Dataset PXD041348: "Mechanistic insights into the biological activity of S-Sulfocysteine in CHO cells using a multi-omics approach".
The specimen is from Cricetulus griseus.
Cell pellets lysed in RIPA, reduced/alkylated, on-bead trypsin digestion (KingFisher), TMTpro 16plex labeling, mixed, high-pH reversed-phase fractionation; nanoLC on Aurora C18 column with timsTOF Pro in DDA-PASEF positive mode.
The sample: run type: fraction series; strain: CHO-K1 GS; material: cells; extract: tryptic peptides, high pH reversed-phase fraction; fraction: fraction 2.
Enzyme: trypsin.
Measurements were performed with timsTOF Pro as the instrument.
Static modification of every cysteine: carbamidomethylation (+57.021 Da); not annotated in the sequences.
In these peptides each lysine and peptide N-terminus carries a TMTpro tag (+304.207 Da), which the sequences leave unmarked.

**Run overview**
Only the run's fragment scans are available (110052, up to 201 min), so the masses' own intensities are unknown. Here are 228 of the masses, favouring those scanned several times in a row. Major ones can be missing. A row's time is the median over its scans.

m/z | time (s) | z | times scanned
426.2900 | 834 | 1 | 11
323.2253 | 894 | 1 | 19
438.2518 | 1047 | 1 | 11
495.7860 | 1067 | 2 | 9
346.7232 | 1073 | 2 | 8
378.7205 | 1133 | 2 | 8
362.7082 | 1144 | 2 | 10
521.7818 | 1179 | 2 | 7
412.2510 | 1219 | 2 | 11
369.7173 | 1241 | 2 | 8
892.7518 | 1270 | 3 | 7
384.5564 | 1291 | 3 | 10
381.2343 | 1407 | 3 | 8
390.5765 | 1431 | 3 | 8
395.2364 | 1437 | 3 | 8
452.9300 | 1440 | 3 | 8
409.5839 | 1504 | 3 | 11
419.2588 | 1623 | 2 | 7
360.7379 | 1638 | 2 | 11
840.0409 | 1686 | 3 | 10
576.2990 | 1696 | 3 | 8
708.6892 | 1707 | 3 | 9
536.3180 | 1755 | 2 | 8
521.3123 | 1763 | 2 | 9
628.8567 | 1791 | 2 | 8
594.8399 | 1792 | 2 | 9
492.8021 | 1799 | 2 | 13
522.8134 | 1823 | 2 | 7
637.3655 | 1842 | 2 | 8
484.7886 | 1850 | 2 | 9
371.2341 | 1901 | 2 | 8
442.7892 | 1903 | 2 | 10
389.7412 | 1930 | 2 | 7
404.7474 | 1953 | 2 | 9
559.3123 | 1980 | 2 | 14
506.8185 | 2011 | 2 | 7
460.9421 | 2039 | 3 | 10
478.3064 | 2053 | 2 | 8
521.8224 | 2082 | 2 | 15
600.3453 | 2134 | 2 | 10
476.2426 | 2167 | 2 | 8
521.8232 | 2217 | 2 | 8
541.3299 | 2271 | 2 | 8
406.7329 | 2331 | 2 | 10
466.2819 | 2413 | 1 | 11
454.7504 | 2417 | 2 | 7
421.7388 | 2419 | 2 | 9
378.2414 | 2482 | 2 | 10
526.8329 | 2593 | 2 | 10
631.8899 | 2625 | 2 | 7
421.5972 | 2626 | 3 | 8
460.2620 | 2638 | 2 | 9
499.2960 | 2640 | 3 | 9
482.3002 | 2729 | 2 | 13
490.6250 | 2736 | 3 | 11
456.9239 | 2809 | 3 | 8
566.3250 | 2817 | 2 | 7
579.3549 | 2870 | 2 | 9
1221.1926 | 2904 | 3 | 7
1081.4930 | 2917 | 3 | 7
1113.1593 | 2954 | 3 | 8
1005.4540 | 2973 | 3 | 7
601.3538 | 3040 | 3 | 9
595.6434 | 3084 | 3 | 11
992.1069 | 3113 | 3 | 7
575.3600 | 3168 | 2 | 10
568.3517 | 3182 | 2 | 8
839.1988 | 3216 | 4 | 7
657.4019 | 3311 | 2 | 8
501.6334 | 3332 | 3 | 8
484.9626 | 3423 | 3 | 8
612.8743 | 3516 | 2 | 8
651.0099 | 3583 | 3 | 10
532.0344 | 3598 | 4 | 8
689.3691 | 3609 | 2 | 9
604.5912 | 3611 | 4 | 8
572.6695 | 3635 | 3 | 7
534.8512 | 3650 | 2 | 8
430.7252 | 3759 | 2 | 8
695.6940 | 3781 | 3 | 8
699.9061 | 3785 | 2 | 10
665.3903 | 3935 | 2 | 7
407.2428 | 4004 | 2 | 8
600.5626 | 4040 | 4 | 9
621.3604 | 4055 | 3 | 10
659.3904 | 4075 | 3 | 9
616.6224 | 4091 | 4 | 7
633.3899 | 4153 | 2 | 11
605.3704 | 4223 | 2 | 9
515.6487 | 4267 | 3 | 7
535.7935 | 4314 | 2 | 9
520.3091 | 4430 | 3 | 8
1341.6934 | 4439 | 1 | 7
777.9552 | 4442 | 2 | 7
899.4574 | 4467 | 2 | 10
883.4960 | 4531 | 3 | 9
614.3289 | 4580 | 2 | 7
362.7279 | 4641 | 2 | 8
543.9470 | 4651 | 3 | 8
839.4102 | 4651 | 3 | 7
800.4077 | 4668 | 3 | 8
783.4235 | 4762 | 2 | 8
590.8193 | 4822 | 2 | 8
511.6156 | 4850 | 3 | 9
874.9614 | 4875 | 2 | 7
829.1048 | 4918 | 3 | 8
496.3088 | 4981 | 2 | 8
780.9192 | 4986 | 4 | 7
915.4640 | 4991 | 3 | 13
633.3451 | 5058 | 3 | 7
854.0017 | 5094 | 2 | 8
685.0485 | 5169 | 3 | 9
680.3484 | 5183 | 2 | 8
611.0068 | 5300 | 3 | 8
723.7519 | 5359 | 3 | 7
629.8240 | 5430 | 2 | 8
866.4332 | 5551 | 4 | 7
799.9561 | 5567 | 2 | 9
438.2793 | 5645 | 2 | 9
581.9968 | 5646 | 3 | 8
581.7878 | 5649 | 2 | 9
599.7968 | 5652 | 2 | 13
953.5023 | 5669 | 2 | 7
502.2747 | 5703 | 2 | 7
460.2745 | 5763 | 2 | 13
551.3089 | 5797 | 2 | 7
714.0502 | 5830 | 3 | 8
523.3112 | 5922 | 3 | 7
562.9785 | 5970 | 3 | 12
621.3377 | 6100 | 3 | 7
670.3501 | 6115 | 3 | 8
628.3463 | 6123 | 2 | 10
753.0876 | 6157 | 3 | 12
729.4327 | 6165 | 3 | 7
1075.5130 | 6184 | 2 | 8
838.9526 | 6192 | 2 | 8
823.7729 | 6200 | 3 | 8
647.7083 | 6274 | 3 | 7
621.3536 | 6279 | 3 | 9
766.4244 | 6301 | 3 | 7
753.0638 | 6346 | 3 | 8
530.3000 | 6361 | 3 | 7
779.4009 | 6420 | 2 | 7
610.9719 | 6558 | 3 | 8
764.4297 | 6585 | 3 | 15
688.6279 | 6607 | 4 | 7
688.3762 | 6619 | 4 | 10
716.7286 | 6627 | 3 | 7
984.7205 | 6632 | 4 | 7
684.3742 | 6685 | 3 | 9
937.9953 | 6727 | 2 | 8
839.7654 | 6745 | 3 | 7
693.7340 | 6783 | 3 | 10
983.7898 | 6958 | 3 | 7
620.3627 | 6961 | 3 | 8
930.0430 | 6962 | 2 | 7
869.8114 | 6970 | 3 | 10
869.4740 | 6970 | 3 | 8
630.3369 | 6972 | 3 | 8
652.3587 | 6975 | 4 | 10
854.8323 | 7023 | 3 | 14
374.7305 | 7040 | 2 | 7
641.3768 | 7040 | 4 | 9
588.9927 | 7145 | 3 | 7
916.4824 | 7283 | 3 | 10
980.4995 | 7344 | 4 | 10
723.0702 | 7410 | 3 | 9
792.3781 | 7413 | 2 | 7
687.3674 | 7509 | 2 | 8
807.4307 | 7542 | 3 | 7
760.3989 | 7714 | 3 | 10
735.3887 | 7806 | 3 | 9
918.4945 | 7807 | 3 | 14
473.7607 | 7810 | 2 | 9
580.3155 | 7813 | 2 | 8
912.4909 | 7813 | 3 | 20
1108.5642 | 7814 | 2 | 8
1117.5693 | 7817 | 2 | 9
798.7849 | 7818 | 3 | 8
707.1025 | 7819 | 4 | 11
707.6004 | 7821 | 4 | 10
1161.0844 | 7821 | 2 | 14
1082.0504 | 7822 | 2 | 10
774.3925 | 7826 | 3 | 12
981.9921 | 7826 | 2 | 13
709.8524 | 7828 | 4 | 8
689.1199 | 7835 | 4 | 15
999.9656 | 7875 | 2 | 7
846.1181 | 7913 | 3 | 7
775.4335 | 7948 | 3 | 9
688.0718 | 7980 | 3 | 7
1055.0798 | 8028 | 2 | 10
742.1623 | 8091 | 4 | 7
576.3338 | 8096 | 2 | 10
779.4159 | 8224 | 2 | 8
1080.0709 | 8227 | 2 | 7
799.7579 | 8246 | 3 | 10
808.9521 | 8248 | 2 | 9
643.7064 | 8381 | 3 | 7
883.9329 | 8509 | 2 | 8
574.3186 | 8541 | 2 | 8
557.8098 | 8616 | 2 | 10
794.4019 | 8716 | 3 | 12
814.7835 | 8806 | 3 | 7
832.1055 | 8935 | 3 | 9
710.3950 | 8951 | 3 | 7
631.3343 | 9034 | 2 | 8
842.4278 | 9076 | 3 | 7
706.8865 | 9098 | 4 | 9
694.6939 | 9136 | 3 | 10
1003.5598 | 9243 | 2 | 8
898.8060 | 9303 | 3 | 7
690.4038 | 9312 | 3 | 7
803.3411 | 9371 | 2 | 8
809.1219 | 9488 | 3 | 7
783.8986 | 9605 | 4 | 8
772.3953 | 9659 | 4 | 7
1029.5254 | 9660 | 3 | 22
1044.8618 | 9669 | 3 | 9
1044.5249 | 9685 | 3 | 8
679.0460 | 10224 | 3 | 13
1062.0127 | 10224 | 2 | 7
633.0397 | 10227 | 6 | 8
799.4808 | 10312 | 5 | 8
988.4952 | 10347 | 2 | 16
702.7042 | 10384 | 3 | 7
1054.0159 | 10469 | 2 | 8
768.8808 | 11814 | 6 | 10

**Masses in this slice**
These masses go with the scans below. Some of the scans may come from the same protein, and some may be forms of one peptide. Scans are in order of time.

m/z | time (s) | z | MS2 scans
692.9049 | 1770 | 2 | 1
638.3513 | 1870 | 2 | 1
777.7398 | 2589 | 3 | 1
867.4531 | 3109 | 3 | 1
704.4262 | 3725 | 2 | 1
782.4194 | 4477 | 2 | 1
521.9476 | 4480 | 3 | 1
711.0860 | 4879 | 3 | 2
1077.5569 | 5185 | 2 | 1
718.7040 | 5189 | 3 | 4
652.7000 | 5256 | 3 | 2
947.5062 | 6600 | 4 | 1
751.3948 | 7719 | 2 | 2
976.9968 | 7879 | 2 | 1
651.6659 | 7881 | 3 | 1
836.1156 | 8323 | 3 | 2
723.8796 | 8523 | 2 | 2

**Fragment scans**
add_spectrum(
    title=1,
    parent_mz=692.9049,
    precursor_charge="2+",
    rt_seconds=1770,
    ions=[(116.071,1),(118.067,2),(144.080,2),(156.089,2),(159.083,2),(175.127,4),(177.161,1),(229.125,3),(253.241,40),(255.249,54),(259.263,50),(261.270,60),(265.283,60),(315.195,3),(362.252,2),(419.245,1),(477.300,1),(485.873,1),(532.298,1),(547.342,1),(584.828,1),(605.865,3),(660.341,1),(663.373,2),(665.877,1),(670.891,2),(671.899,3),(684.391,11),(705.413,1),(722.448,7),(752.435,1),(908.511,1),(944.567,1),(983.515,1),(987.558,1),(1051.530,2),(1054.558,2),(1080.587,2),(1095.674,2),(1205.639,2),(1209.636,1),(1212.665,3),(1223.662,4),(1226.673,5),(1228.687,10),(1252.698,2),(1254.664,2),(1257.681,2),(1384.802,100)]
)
Leading candidate: TAADKDR - 90%
Protein: Eukaryotic translation initiation factor 4, gamma 1 (Eif4g1, A0A8C2QPL5)
Matched peaks: 419.245: y4^2; 477.300: b2; 663.373: b4; 684.391: precursor-17^2; 705.413: y3-17; 722.448: y3; 908.511: y5; 1095.674: b5; 1384.802: precursor

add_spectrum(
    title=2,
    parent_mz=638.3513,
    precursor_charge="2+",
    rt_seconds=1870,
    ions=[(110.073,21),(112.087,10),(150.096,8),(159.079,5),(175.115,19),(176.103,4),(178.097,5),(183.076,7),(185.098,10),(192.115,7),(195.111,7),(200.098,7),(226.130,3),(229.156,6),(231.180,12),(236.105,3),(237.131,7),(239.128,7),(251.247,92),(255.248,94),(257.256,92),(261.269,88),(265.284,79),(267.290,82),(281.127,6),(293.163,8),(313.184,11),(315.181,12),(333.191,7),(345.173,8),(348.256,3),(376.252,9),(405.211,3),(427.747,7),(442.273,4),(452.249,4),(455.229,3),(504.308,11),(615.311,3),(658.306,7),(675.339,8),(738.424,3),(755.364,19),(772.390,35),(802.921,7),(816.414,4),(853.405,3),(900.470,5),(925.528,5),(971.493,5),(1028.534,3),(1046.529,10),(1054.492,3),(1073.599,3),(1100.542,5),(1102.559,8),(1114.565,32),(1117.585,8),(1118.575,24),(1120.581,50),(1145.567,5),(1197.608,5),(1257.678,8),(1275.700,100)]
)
Leading candidate: AQPPSSAASR - 50%
Protein: Eukaryotic translation initiation factor 4, gamma 1 (Eif4g1, A0A8C2QPL5), if the peptide is right
Matched peaks: 112.087: imm. R-17; 237.131: y5-18^2; 315.181: y3-18; 333.191: y3; 348.256: a1; 376.252: b1; 504.308: b2; 658.306: y7-17; 675.339: y7; 755.364: y8-17; 772.390: y8; 900.470: y9; 1275.700: precursor

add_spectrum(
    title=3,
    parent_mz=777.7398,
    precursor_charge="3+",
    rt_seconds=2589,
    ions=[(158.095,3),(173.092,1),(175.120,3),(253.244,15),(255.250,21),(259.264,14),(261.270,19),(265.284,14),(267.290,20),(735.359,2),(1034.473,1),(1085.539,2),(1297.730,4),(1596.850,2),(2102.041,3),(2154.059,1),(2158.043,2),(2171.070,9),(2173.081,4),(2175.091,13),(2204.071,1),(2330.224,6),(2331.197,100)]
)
Leading candidate: GSSGGSGAKPSDTASEATR - 60%
Protein: Eukaryotic translation initiation factor 4, gamma 1 (Eif4g1, A0A8C2QPL5), if the peptide is right
Matched peaks: 158.095: y1-17; 175.120: y1; 735.359: y7; 1034.473: y10; 1297.730: b9; 1596.850: b12; 2331.197: precursor

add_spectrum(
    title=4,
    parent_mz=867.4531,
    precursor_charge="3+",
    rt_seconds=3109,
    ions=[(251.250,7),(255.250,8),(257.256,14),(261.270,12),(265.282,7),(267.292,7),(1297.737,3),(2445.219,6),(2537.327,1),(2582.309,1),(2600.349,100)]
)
Leading candidate: GSSGGSGAKPSDTASEATRPAT - 60%
Protein: Eukaryotic translation initiation factor 4, gamma 1 (Eif4g1, A0A8C2QPL5), if the peptide is right
Matched peaks: 1297.737: b9; 2600.349: precursor

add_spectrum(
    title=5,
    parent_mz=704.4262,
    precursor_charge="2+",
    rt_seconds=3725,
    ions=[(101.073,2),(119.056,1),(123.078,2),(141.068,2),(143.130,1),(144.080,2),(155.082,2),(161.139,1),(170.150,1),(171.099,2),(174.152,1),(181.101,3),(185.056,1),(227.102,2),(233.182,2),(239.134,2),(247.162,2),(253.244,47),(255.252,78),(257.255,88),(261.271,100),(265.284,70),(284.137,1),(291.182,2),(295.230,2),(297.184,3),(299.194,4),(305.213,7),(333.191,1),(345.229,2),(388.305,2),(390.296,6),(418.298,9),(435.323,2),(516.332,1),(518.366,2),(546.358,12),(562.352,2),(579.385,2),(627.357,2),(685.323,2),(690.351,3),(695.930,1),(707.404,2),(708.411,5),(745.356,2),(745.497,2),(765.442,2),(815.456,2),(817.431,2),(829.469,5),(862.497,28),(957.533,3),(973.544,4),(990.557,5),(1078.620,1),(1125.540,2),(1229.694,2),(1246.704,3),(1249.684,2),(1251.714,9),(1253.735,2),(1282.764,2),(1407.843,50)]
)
Leading candidate: IQPGEQK - 90%
Protein: Eukaryotic translation initiation factor 4, gamma 1 (Eif4g1, A0A8C2QPL5)
Matched peaks: 305.213: whole tag; 418.298: b1; 518.366: a2; 546.358: b2; 562.352: y2-17; 579.385: y2; 765.442: y4; 829.469: b5; 862.497: y5; 957.533: b6; 990.557: y6; 1407.843: precursor

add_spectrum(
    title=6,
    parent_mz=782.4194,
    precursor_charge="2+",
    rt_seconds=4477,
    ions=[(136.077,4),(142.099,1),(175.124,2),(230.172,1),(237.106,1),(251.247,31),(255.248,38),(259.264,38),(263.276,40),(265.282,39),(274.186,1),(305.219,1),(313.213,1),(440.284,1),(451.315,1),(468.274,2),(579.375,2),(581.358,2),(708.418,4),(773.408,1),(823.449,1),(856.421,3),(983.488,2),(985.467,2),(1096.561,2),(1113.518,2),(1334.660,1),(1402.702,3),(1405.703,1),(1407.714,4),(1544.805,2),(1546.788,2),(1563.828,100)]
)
Leading candidate: YLCDEQK - 90%
Protein: Eukaryotic translation initiation factor 4, gamma 1 (Eif4g1, A0A8C2QPL5)
Matched peaks: 136.077: imm. Y; 440.284: a1; 451.315: y1; 468.274: b1; 579.375: y2; 581.358: b2; 708.418: y3; 773.408: precursor-18^2; 823.449: y4; 856.421: b4; 983.488: y5; 985.467: b5; 1096.561: y6; 1113.518: b6; 1563.828: precursor

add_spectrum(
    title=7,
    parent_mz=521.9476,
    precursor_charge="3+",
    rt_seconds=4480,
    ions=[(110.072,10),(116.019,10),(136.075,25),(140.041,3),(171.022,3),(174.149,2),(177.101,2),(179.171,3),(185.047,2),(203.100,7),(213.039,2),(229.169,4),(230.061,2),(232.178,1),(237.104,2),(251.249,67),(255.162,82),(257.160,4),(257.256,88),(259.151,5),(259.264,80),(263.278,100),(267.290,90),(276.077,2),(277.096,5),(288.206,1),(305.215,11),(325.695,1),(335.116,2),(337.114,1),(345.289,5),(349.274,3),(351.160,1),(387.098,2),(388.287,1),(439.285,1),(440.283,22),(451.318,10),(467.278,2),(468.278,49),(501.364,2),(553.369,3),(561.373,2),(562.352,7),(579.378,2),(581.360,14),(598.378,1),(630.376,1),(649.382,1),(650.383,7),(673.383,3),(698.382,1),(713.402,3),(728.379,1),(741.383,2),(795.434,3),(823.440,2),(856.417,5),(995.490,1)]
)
The same neutral mass as scan 6, at another charge and at about the same time. Shared peaks include scan 6's b1, b2, b4, y1, y2 and y4.
Leading candidate: YLCDEQK - 99%
Protein: Eukaryotic translation initiation factor 4, gamma 1 (Eif4g1, A0A8C2QPL5)
Matched peaks: 136.075: imm. Y; 305.215: whole tag; 440.283: a1; 451.318: y1; 468.278: b1; 553.369: a2; 562.352: y2-17; 579.378: y2; 581.360: b2; 713.402: a3; 741.383: b3; 823.440: y4; 856.417: b4

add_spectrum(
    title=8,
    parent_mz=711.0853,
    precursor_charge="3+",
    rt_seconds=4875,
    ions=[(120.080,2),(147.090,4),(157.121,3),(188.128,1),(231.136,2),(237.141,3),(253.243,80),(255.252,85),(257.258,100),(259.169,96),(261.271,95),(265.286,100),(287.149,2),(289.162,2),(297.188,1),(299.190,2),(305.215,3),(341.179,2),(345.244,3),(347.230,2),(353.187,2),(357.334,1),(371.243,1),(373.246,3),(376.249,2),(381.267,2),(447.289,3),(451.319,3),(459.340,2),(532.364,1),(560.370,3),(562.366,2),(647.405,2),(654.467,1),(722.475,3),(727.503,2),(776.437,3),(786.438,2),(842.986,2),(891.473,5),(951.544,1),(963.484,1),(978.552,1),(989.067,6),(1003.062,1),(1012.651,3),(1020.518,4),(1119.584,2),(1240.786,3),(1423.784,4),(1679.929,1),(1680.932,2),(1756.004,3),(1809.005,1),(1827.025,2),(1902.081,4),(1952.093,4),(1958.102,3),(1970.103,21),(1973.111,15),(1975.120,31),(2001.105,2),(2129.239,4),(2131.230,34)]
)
Leading candidate: AALSEDEVEKK - 90%
Protein: Eukaryotic translation initiation factor 4, gamma 1 (Eif4g1, A0A8C2QPL5)
Matched peaks: 305.215: whole tag; 376.249: b1; 447.289: b2; 451.319: y1; 560.370: b3; 647.405: b4; 776.437: b5; 786.438: y8^2; 842.986: y9^2; 891.473: b6; 1012.651: y3; 1020.518: b7; 1119.584: b8; 1240.786: y5; 1680.932: b10; 1756.004: y10; 2131.230: precursor

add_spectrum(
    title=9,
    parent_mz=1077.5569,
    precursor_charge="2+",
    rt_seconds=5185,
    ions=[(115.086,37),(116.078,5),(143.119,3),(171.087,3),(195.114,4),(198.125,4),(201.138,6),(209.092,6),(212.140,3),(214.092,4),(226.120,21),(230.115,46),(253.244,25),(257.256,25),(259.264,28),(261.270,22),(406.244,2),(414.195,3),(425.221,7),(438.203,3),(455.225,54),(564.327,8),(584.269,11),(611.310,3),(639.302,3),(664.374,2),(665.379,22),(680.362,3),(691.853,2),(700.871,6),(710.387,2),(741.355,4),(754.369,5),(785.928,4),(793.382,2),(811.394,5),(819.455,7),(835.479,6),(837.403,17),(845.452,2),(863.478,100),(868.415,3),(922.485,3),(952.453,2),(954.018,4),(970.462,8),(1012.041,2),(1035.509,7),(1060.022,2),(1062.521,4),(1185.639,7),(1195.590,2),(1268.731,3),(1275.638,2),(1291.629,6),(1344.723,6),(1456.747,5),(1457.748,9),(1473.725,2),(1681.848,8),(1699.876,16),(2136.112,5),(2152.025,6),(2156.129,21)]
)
Leading candidate: TASTPTPPQTGGGLEPQPN - 99%
Protein: Eukaryotic translation initiation factor 4, gamma 1 (Eif4g1, A0A8C2QPL5)
Matched peaks: 195.114: internal PP; 198.125: internal PQ-28; 226.120: internal PQ; 230.115: y2; 438.203: y4-17; 455.225: y4; 564.327: b3; 584.269: y5; 665.379: b4; 754.369: y7; 793.382: y8-18; 811.394: y8; 835.479: a6; 863.478: b6; 868.415: y9; 1185.639: b9; 1291.629: y13; 1457.748: b13; 1681.848: b15-18; 1699.876: b15

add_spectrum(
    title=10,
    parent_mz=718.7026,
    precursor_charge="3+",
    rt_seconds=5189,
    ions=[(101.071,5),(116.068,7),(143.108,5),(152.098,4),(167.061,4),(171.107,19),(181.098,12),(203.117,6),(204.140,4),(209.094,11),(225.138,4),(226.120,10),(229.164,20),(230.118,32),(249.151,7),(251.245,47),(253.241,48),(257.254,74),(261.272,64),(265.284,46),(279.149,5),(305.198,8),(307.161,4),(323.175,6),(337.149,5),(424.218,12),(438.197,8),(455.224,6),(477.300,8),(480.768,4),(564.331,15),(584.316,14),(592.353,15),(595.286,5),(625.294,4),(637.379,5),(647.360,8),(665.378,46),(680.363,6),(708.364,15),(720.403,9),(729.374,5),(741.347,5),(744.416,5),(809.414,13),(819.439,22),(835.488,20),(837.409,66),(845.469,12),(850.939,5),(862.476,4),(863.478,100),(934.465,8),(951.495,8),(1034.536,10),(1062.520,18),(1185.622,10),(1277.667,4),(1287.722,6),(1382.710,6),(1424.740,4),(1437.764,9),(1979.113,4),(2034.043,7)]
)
Same neutral mass as scan 9, at another charge and at about the same time. The peaks in common include that scan's b3, b4, b6 and y4.
Leading candidate: TASTPTPPQTGGGLEPQPN - 90%
Protein: Eukaryotic translation initiation factor 4, gamma 1 (Eif4g1, A0A8C2QPL5)
Matched peaks: 101.071: imm. Q; 424.218: internal TPPQ; 438.197: y4-17; 455.224: y4; 477.300: b2; 564.331: b3; 637.379: a4; 665.378: b4; 744.416: b5-18; 835.488: a6; 845.469: b6-18; 863.478: b6; 1382.710: b12-18

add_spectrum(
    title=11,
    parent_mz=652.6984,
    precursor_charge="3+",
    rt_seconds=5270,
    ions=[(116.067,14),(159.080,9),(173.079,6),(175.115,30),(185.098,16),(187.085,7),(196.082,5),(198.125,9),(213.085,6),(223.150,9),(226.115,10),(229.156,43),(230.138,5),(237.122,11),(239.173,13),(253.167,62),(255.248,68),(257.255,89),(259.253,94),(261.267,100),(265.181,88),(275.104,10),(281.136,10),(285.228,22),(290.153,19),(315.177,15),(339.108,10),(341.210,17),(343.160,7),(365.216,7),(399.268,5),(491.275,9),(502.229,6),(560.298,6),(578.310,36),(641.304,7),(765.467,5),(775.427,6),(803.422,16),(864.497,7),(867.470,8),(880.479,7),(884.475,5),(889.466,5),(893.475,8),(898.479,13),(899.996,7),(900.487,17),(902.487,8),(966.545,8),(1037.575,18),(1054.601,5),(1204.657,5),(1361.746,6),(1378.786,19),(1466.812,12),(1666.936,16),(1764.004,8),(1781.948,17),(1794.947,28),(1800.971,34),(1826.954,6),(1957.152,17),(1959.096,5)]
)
Leading candidate: GESPQVAVIIRPDDR - 99%
Protein: Eukaryotic translation initiation factor 4, gamma 1 (Eif4g1, A0A8C2QPL5)
Matched peaks: 491.275: b2; 502.229: y4; 560.298: b3-18; 578.310: b3; 641.304: y5-17; 775.427: a5; 803.422: b5; 867.470: y7-17; 884.475: b6-18; 902.487: b6; 966.545: y8-17; 1037.575: y9-17; 1054.601: y9; 1361.746: y12-17; 1378.786: y12; 1666.936: b13; 1781.948: b14

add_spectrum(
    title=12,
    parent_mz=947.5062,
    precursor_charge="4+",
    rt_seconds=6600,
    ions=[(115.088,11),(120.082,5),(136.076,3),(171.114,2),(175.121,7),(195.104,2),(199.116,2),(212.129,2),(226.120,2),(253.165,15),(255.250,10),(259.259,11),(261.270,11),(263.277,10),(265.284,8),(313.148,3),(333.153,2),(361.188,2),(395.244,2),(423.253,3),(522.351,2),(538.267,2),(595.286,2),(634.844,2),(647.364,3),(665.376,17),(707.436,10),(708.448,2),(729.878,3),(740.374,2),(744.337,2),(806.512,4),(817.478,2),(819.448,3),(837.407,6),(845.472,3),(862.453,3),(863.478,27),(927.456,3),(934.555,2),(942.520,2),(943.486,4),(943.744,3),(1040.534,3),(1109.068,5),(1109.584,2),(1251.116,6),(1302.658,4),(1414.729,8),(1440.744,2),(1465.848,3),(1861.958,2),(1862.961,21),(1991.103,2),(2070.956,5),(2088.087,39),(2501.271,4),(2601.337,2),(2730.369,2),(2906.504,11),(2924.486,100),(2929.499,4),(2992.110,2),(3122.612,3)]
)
Compared with scan 9, the neutral mass is about 1632.90 Da heavier. The peaks in common include that scan's b4 and b6. Moved by the same mass: that scan's y4 to 2088.087 (y19 here), y9 to 2501.271 (y24 here), y13 to 2924.486 (y28 here).
Leading candidate: TASTPTPPQTGGGLEPQPNGESPQVAVIIRPDDR - 60%
Protein: Eukaryotic translation initiation factor 4, gamma 1 (Eif4g1, A0A8C2QPL5), if the peptide is right
Matched peaks: 171.114: internal GL; 175.121: y1; 226.120: internal PQ; 313.148: internal SPQ; 647.364: b4-18; 665.376: b4; 845.472: b6-18; 863.478: b6; 942.520: b7-18; 1109.068: y20^2; 1251.116: y24^2; 1440.744: b13-17; 1862.961: y17; 2088.087: y19; 2501.271: y24; 2730.369: y26; 2906.504: y28-18; 2924.486: y28; 3122.612: y30

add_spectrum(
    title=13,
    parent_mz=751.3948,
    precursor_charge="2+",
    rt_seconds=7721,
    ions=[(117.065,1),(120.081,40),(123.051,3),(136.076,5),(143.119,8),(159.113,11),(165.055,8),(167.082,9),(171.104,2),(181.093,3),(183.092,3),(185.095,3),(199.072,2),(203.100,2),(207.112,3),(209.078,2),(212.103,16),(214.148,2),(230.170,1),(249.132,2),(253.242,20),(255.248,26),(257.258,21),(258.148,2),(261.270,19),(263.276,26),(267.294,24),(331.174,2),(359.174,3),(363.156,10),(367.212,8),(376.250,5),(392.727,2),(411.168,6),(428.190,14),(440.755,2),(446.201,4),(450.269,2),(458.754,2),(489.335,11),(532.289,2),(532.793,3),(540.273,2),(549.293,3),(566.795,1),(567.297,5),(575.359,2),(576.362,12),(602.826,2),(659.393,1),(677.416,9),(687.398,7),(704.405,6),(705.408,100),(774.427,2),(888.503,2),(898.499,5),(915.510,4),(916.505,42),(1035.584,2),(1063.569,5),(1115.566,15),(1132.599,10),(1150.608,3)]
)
Leading candidate: AISEPNFSVAY - 99%
Protein: Eukaryotic translation initiation factor 4, gamma 1 (Eif4g1, A0A8C2QPL5)
Matched peaks: 120.081: imm. F; 136.076: imm. Y; 212.103: internal PN; 376.250: b1; 446.201: internal PNFS; 489.335: b2; 576.362: b3; 677.416: a4; 687.398: b4-18; 705.408: b4; 888.503: a6; 898.499: b6-18; 916.505: b6; 1063.569: b7; 1132.599: b8-18; 1150.608: b8

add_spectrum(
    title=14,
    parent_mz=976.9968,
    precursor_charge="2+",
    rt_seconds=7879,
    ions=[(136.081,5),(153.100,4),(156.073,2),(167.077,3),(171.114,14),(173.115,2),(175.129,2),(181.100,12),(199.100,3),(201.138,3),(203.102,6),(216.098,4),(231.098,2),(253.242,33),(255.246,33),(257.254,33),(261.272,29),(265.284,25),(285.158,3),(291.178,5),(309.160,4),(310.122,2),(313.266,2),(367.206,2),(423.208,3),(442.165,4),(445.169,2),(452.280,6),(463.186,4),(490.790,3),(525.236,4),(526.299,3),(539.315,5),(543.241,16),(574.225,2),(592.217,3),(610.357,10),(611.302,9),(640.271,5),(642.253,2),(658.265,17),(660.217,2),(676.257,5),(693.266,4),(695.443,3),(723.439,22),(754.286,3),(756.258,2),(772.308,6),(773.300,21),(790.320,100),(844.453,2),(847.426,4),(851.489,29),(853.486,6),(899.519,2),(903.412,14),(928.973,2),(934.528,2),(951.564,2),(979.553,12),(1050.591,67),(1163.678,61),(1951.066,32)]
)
Leading candidate: FSALQQALPTENTDN - 99%
Protein: Eukaryotic translation initiation factor 4, gamma 1 (Eif4g1, A0A8C2QPL5)
Matched peaks: 203.102: internal TE-28; 216.098: internal NT; 231.098: internal TE; 445.169: y4-18; 452.280: b1; 463.186: y4; 539.315: b2; 543.241: internal PTENT; 592.217: y5; 610.357: b3; 658.265: internal PTENTD; 693.266: y6; 695.443: a4; 723.439: b4; 772.308: y7-18; 773.300: y7-17; 790.320: y7; 851.489: b5; 903.412: y8; 951.564: a6; 979.553: b6; 1050.591: b7; 1163.678: b8

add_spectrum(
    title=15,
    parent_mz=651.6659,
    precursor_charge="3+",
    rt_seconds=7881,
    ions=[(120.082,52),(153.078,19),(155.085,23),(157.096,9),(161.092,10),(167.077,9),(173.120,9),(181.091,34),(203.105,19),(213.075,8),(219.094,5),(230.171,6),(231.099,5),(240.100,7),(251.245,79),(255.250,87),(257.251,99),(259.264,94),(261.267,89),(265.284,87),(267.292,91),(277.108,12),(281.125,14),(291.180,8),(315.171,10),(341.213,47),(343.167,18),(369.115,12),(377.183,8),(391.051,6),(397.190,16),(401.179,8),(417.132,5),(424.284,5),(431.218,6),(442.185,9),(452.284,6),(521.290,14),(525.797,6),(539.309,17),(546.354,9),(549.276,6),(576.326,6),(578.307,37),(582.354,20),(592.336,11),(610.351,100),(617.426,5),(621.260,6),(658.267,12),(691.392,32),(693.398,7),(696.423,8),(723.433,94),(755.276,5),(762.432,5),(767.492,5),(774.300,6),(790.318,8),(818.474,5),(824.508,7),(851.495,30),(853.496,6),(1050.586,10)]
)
Same neutral mass as scan 14, in a different charge state and at about the same time. The peaks in common include that scan's b1, b2, b3, b4, b5, b7 and y7.
Leading candidate: FSALQQALPTENTDN - 99%
Protein: Eukaryotic translation initiation factor 4, gamma 1 (Eif4g1, A0A8C2QPL5)
Matched peaks: 120.082: imm. F; 424.284: a1; 452.284: b1; 539.309: b2; 582.354: a3; 592.336: b3-18; 610.351: b3; 658.267: internal PTENTD; 723.433: b4; 790.318: y7; 851.495: b5; 1050.586: b7

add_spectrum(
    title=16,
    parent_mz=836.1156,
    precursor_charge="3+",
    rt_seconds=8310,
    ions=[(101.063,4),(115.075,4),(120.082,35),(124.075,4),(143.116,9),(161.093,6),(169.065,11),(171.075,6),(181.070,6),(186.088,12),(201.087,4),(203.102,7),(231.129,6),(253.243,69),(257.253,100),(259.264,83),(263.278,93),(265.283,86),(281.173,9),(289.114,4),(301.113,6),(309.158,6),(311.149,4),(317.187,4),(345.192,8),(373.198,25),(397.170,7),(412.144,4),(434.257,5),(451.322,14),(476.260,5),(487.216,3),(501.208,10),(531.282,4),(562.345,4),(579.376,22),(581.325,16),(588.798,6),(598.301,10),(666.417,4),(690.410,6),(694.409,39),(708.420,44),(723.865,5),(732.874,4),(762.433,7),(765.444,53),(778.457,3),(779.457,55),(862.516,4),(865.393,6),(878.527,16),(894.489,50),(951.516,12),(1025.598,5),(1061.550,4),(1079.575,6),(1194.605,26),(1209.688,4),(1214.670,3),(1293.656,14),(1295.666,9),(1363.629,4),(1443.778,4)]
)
Leading candidate: EFLAEGQDVSTFVAEQK - 99%
Protein: Eukaryotic translation initiation factor 4, gamma 1 (Eif4g1, A0A8C2QPL5)
Matched peaks: 120.082: imm. F; 301.113: internal GQD; 434.257: b1; 451.322: y1; 562.345: y2-17; 579.376: y2; 581.325: b2; 666.417: a3; 690.410: y3-18; 694.409: b3; 708.420: y3; 762.433: y4-17; 765.444: b4; 779.457: y4; 878.527: y5; 894.489: b5; 951.516: b6; 1025.598: y6; 1061.550: b7-18; 1079.575: b7; 1194.605: b8; 1293.656: b9

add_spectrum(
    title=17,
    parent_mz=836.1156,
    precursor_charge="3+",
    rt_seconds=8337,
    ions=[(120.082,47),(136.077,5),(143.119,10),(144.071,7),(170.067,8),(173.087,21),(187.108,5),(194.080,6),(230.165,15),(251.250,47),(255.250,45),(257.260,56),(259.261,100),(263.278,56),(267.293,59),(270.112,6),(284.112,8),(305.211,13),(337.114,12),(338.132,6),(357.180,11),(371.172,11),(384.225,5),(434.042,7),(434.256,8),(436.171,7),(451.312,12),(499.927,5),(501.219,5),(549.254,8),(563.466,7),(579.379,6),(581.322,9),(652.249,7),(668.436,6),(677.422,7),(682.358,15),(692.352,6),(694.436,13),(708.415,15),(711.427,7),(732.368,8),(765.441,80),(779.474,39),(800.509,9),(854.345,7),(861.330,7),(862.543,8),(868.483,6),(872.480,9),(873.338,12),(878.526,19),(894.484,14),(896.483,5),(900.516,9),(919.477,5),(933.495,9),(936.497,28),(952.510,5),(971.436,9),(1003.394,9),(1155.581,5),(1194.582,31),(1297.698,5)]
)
Same precursor as scan 16 and at about the same time. The peaks in common include that scan's b2, b4, b5, b8, y1, y2, y3 and y5.
Leading candidate: EFLAEGQDVSTFVAEQK - 99%
Protein: Eukaryotic translation initiation factor 4, gamma 1 (Eif4g1, A0A8C2QPL5)
Matched peaks: 120.082: imm. F; 305.211: whole tag; 434.256: b1; 451.312: y1; 579.379: y2; 581.322: b2; 708.415: y3; 765.441: b4; 878.526: y5; 894.484: b5; 933.495: b6-18; 1194.582: b8

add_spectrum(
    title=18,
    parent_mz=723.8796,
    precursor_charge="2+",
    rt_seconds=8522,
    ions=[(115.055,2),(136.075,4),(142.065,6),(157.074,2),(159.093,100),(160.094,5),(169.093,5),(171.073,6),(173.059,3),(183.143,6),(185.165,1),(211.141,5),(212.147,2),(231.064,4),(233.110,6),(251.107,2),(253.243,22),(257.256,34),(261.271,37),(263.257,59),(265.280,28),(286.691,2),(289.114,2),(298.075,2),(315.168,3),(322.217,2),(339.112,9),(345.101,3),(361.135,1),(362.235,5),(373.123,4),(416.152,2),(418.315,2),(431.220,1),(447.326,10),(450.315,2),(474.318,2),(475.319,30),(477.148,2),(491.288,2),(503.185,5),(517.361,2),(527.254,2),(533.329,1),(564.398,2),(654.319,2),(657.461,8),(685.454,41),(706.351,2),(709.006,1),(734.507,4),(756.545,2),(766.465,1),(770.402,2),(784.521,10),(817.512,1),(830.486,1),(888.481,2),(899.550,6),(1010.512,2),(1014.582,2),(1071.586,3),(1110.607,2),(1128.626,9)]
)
Leading candidate: GLPLVDDGGWN - 99%
Protein: Eukaryotic translation initiation factor 4, gamma 1 (Eif4g1, A0A8C2QPL5)
Matched peaks: 159.093: imm. W; 345.101: internal DDGG; 362.235: b1; 416.152: y4-17; 447.326: a2; 475.319: b2; 657.461: a4; 685.454: b4; 784.521: b5; 899.550: b6; 1014.582: b7; 1071.586: b8; 1110.607: b9-18; 1128.626: b9

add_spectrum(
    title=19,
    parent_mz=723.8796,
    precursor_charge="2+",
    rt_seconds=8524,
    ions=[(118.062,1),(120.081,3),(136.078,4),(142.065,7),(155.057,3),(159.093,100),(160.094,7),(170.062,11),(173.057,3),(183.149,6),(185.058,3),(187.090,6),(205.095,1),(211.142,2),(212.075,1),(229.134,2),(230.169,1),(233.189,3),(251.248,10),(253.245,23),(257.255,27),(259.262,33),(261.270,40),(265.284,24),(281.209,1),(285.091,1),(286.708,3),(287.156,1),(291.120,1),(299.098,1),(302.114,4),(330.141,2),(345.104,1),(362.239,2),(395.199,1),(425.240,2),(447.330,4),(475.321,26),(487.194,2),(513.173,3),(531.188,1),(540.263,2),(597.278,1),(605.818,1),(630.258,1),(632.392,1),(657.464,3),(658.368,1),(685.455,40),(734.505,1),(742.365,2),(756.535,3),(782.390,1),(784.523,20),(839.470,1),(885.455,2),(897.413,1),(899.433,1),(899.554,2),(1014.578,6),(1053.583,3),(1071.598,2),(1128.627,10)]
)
Same precursor as scan 18 and at about the same time. Shared peaks include scan 18's b1, b2, b4, b5, b6, b7, b8 and b9.
Leading candidate: GLPLVDDGGWN - 99%
Protein: Eukaryotic translation initiation factor 4, gamma 1 (Eif4g1, A0A8C2QPL5)
Matched peaks: 159.093: imm. W; 173.057: internal DG; 183.149: internal LP-28; 211.142: internal LP; 302.114: y2-17; 345.104: internal DDGG; 362.239: b1; 425.240: internal PLVD; 447.330: a2; 475.321: b2; 531.188: y5-17; 540.263: internal PLVDD; 657.464: a4; 685.455: b4; 756.535: a5; 784.523: b5; 899.554: b6; 1014.578: b7; 1053.583: b8-18; 1071.598: b8; 1128.627: b9

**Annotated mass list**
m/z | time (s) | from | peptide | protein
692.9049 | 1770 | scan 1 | TAADKDR | Eif4g1
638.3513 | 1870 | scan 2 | AQPPSSAASR (uncertain) | Eif4g1, if the peptide is right
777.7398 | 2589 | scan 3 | GSSGGSGAKPSDTASEATR (uncertain) | Eif4g1, if the peptide is right
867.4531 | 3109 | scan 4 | GSSGGSGAKPSDTASEATRPAT (uncertain) | Eif4g1, if the peptide is right
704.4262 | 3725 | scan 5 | IQPGEQK | Eif4g1
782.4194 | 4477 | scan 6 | YLCDEQK | Eif4g1
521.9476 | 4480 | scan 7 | YLCDEQK | Eif4g1
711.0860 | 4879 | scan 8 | AALSEDEVEKK | Eif4g1
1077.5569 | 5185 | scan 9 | TASTPTPPQTGGGLEPQPN | Eif4g1
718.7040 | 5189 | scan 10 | TASTPTPPQTGGGLEPQPN | Eif4g1
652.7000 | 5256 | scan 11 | GESPQVAVIIRPDDR | Eif4g1
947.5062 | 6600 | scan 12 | TASTPTPPQTGGGLEPQPNGESPQVAVIIRPDDR (uncertain) | Eif4g1, if the peptide is right
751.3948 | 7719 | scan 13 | AISEPNFSVAY | Eif4g1
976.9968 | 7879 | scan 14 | FSALQQALPTENTDN | Eif4g1
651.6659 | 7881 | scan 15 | FSALQQALPTENTDN | Eif4g1
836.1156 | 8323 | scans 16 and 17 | EFLAEGQDVSTFVAEQK | Eif4g1
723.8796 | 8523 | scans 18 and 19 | GLPLVDDGGWN | Eif4g1

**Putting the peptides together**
- Scans 1, 5, 6, 7, 8, 9, 10, 11, 13, 14, 15, 16, 17, 18 and 19: 10 peptides of Eukaryotic translation initiation factor 4, gamma 1 (Eif4g1, A0A8C2QPL5). These scans cover residues 209-242, 585-591, 739-745, 803-813, 1041-1051, 1121-1135, 1231-1241, 1401-1417 and 1510-1516 of its 1596 residues. Scans 2, 3, 4 and 12 may belong here too.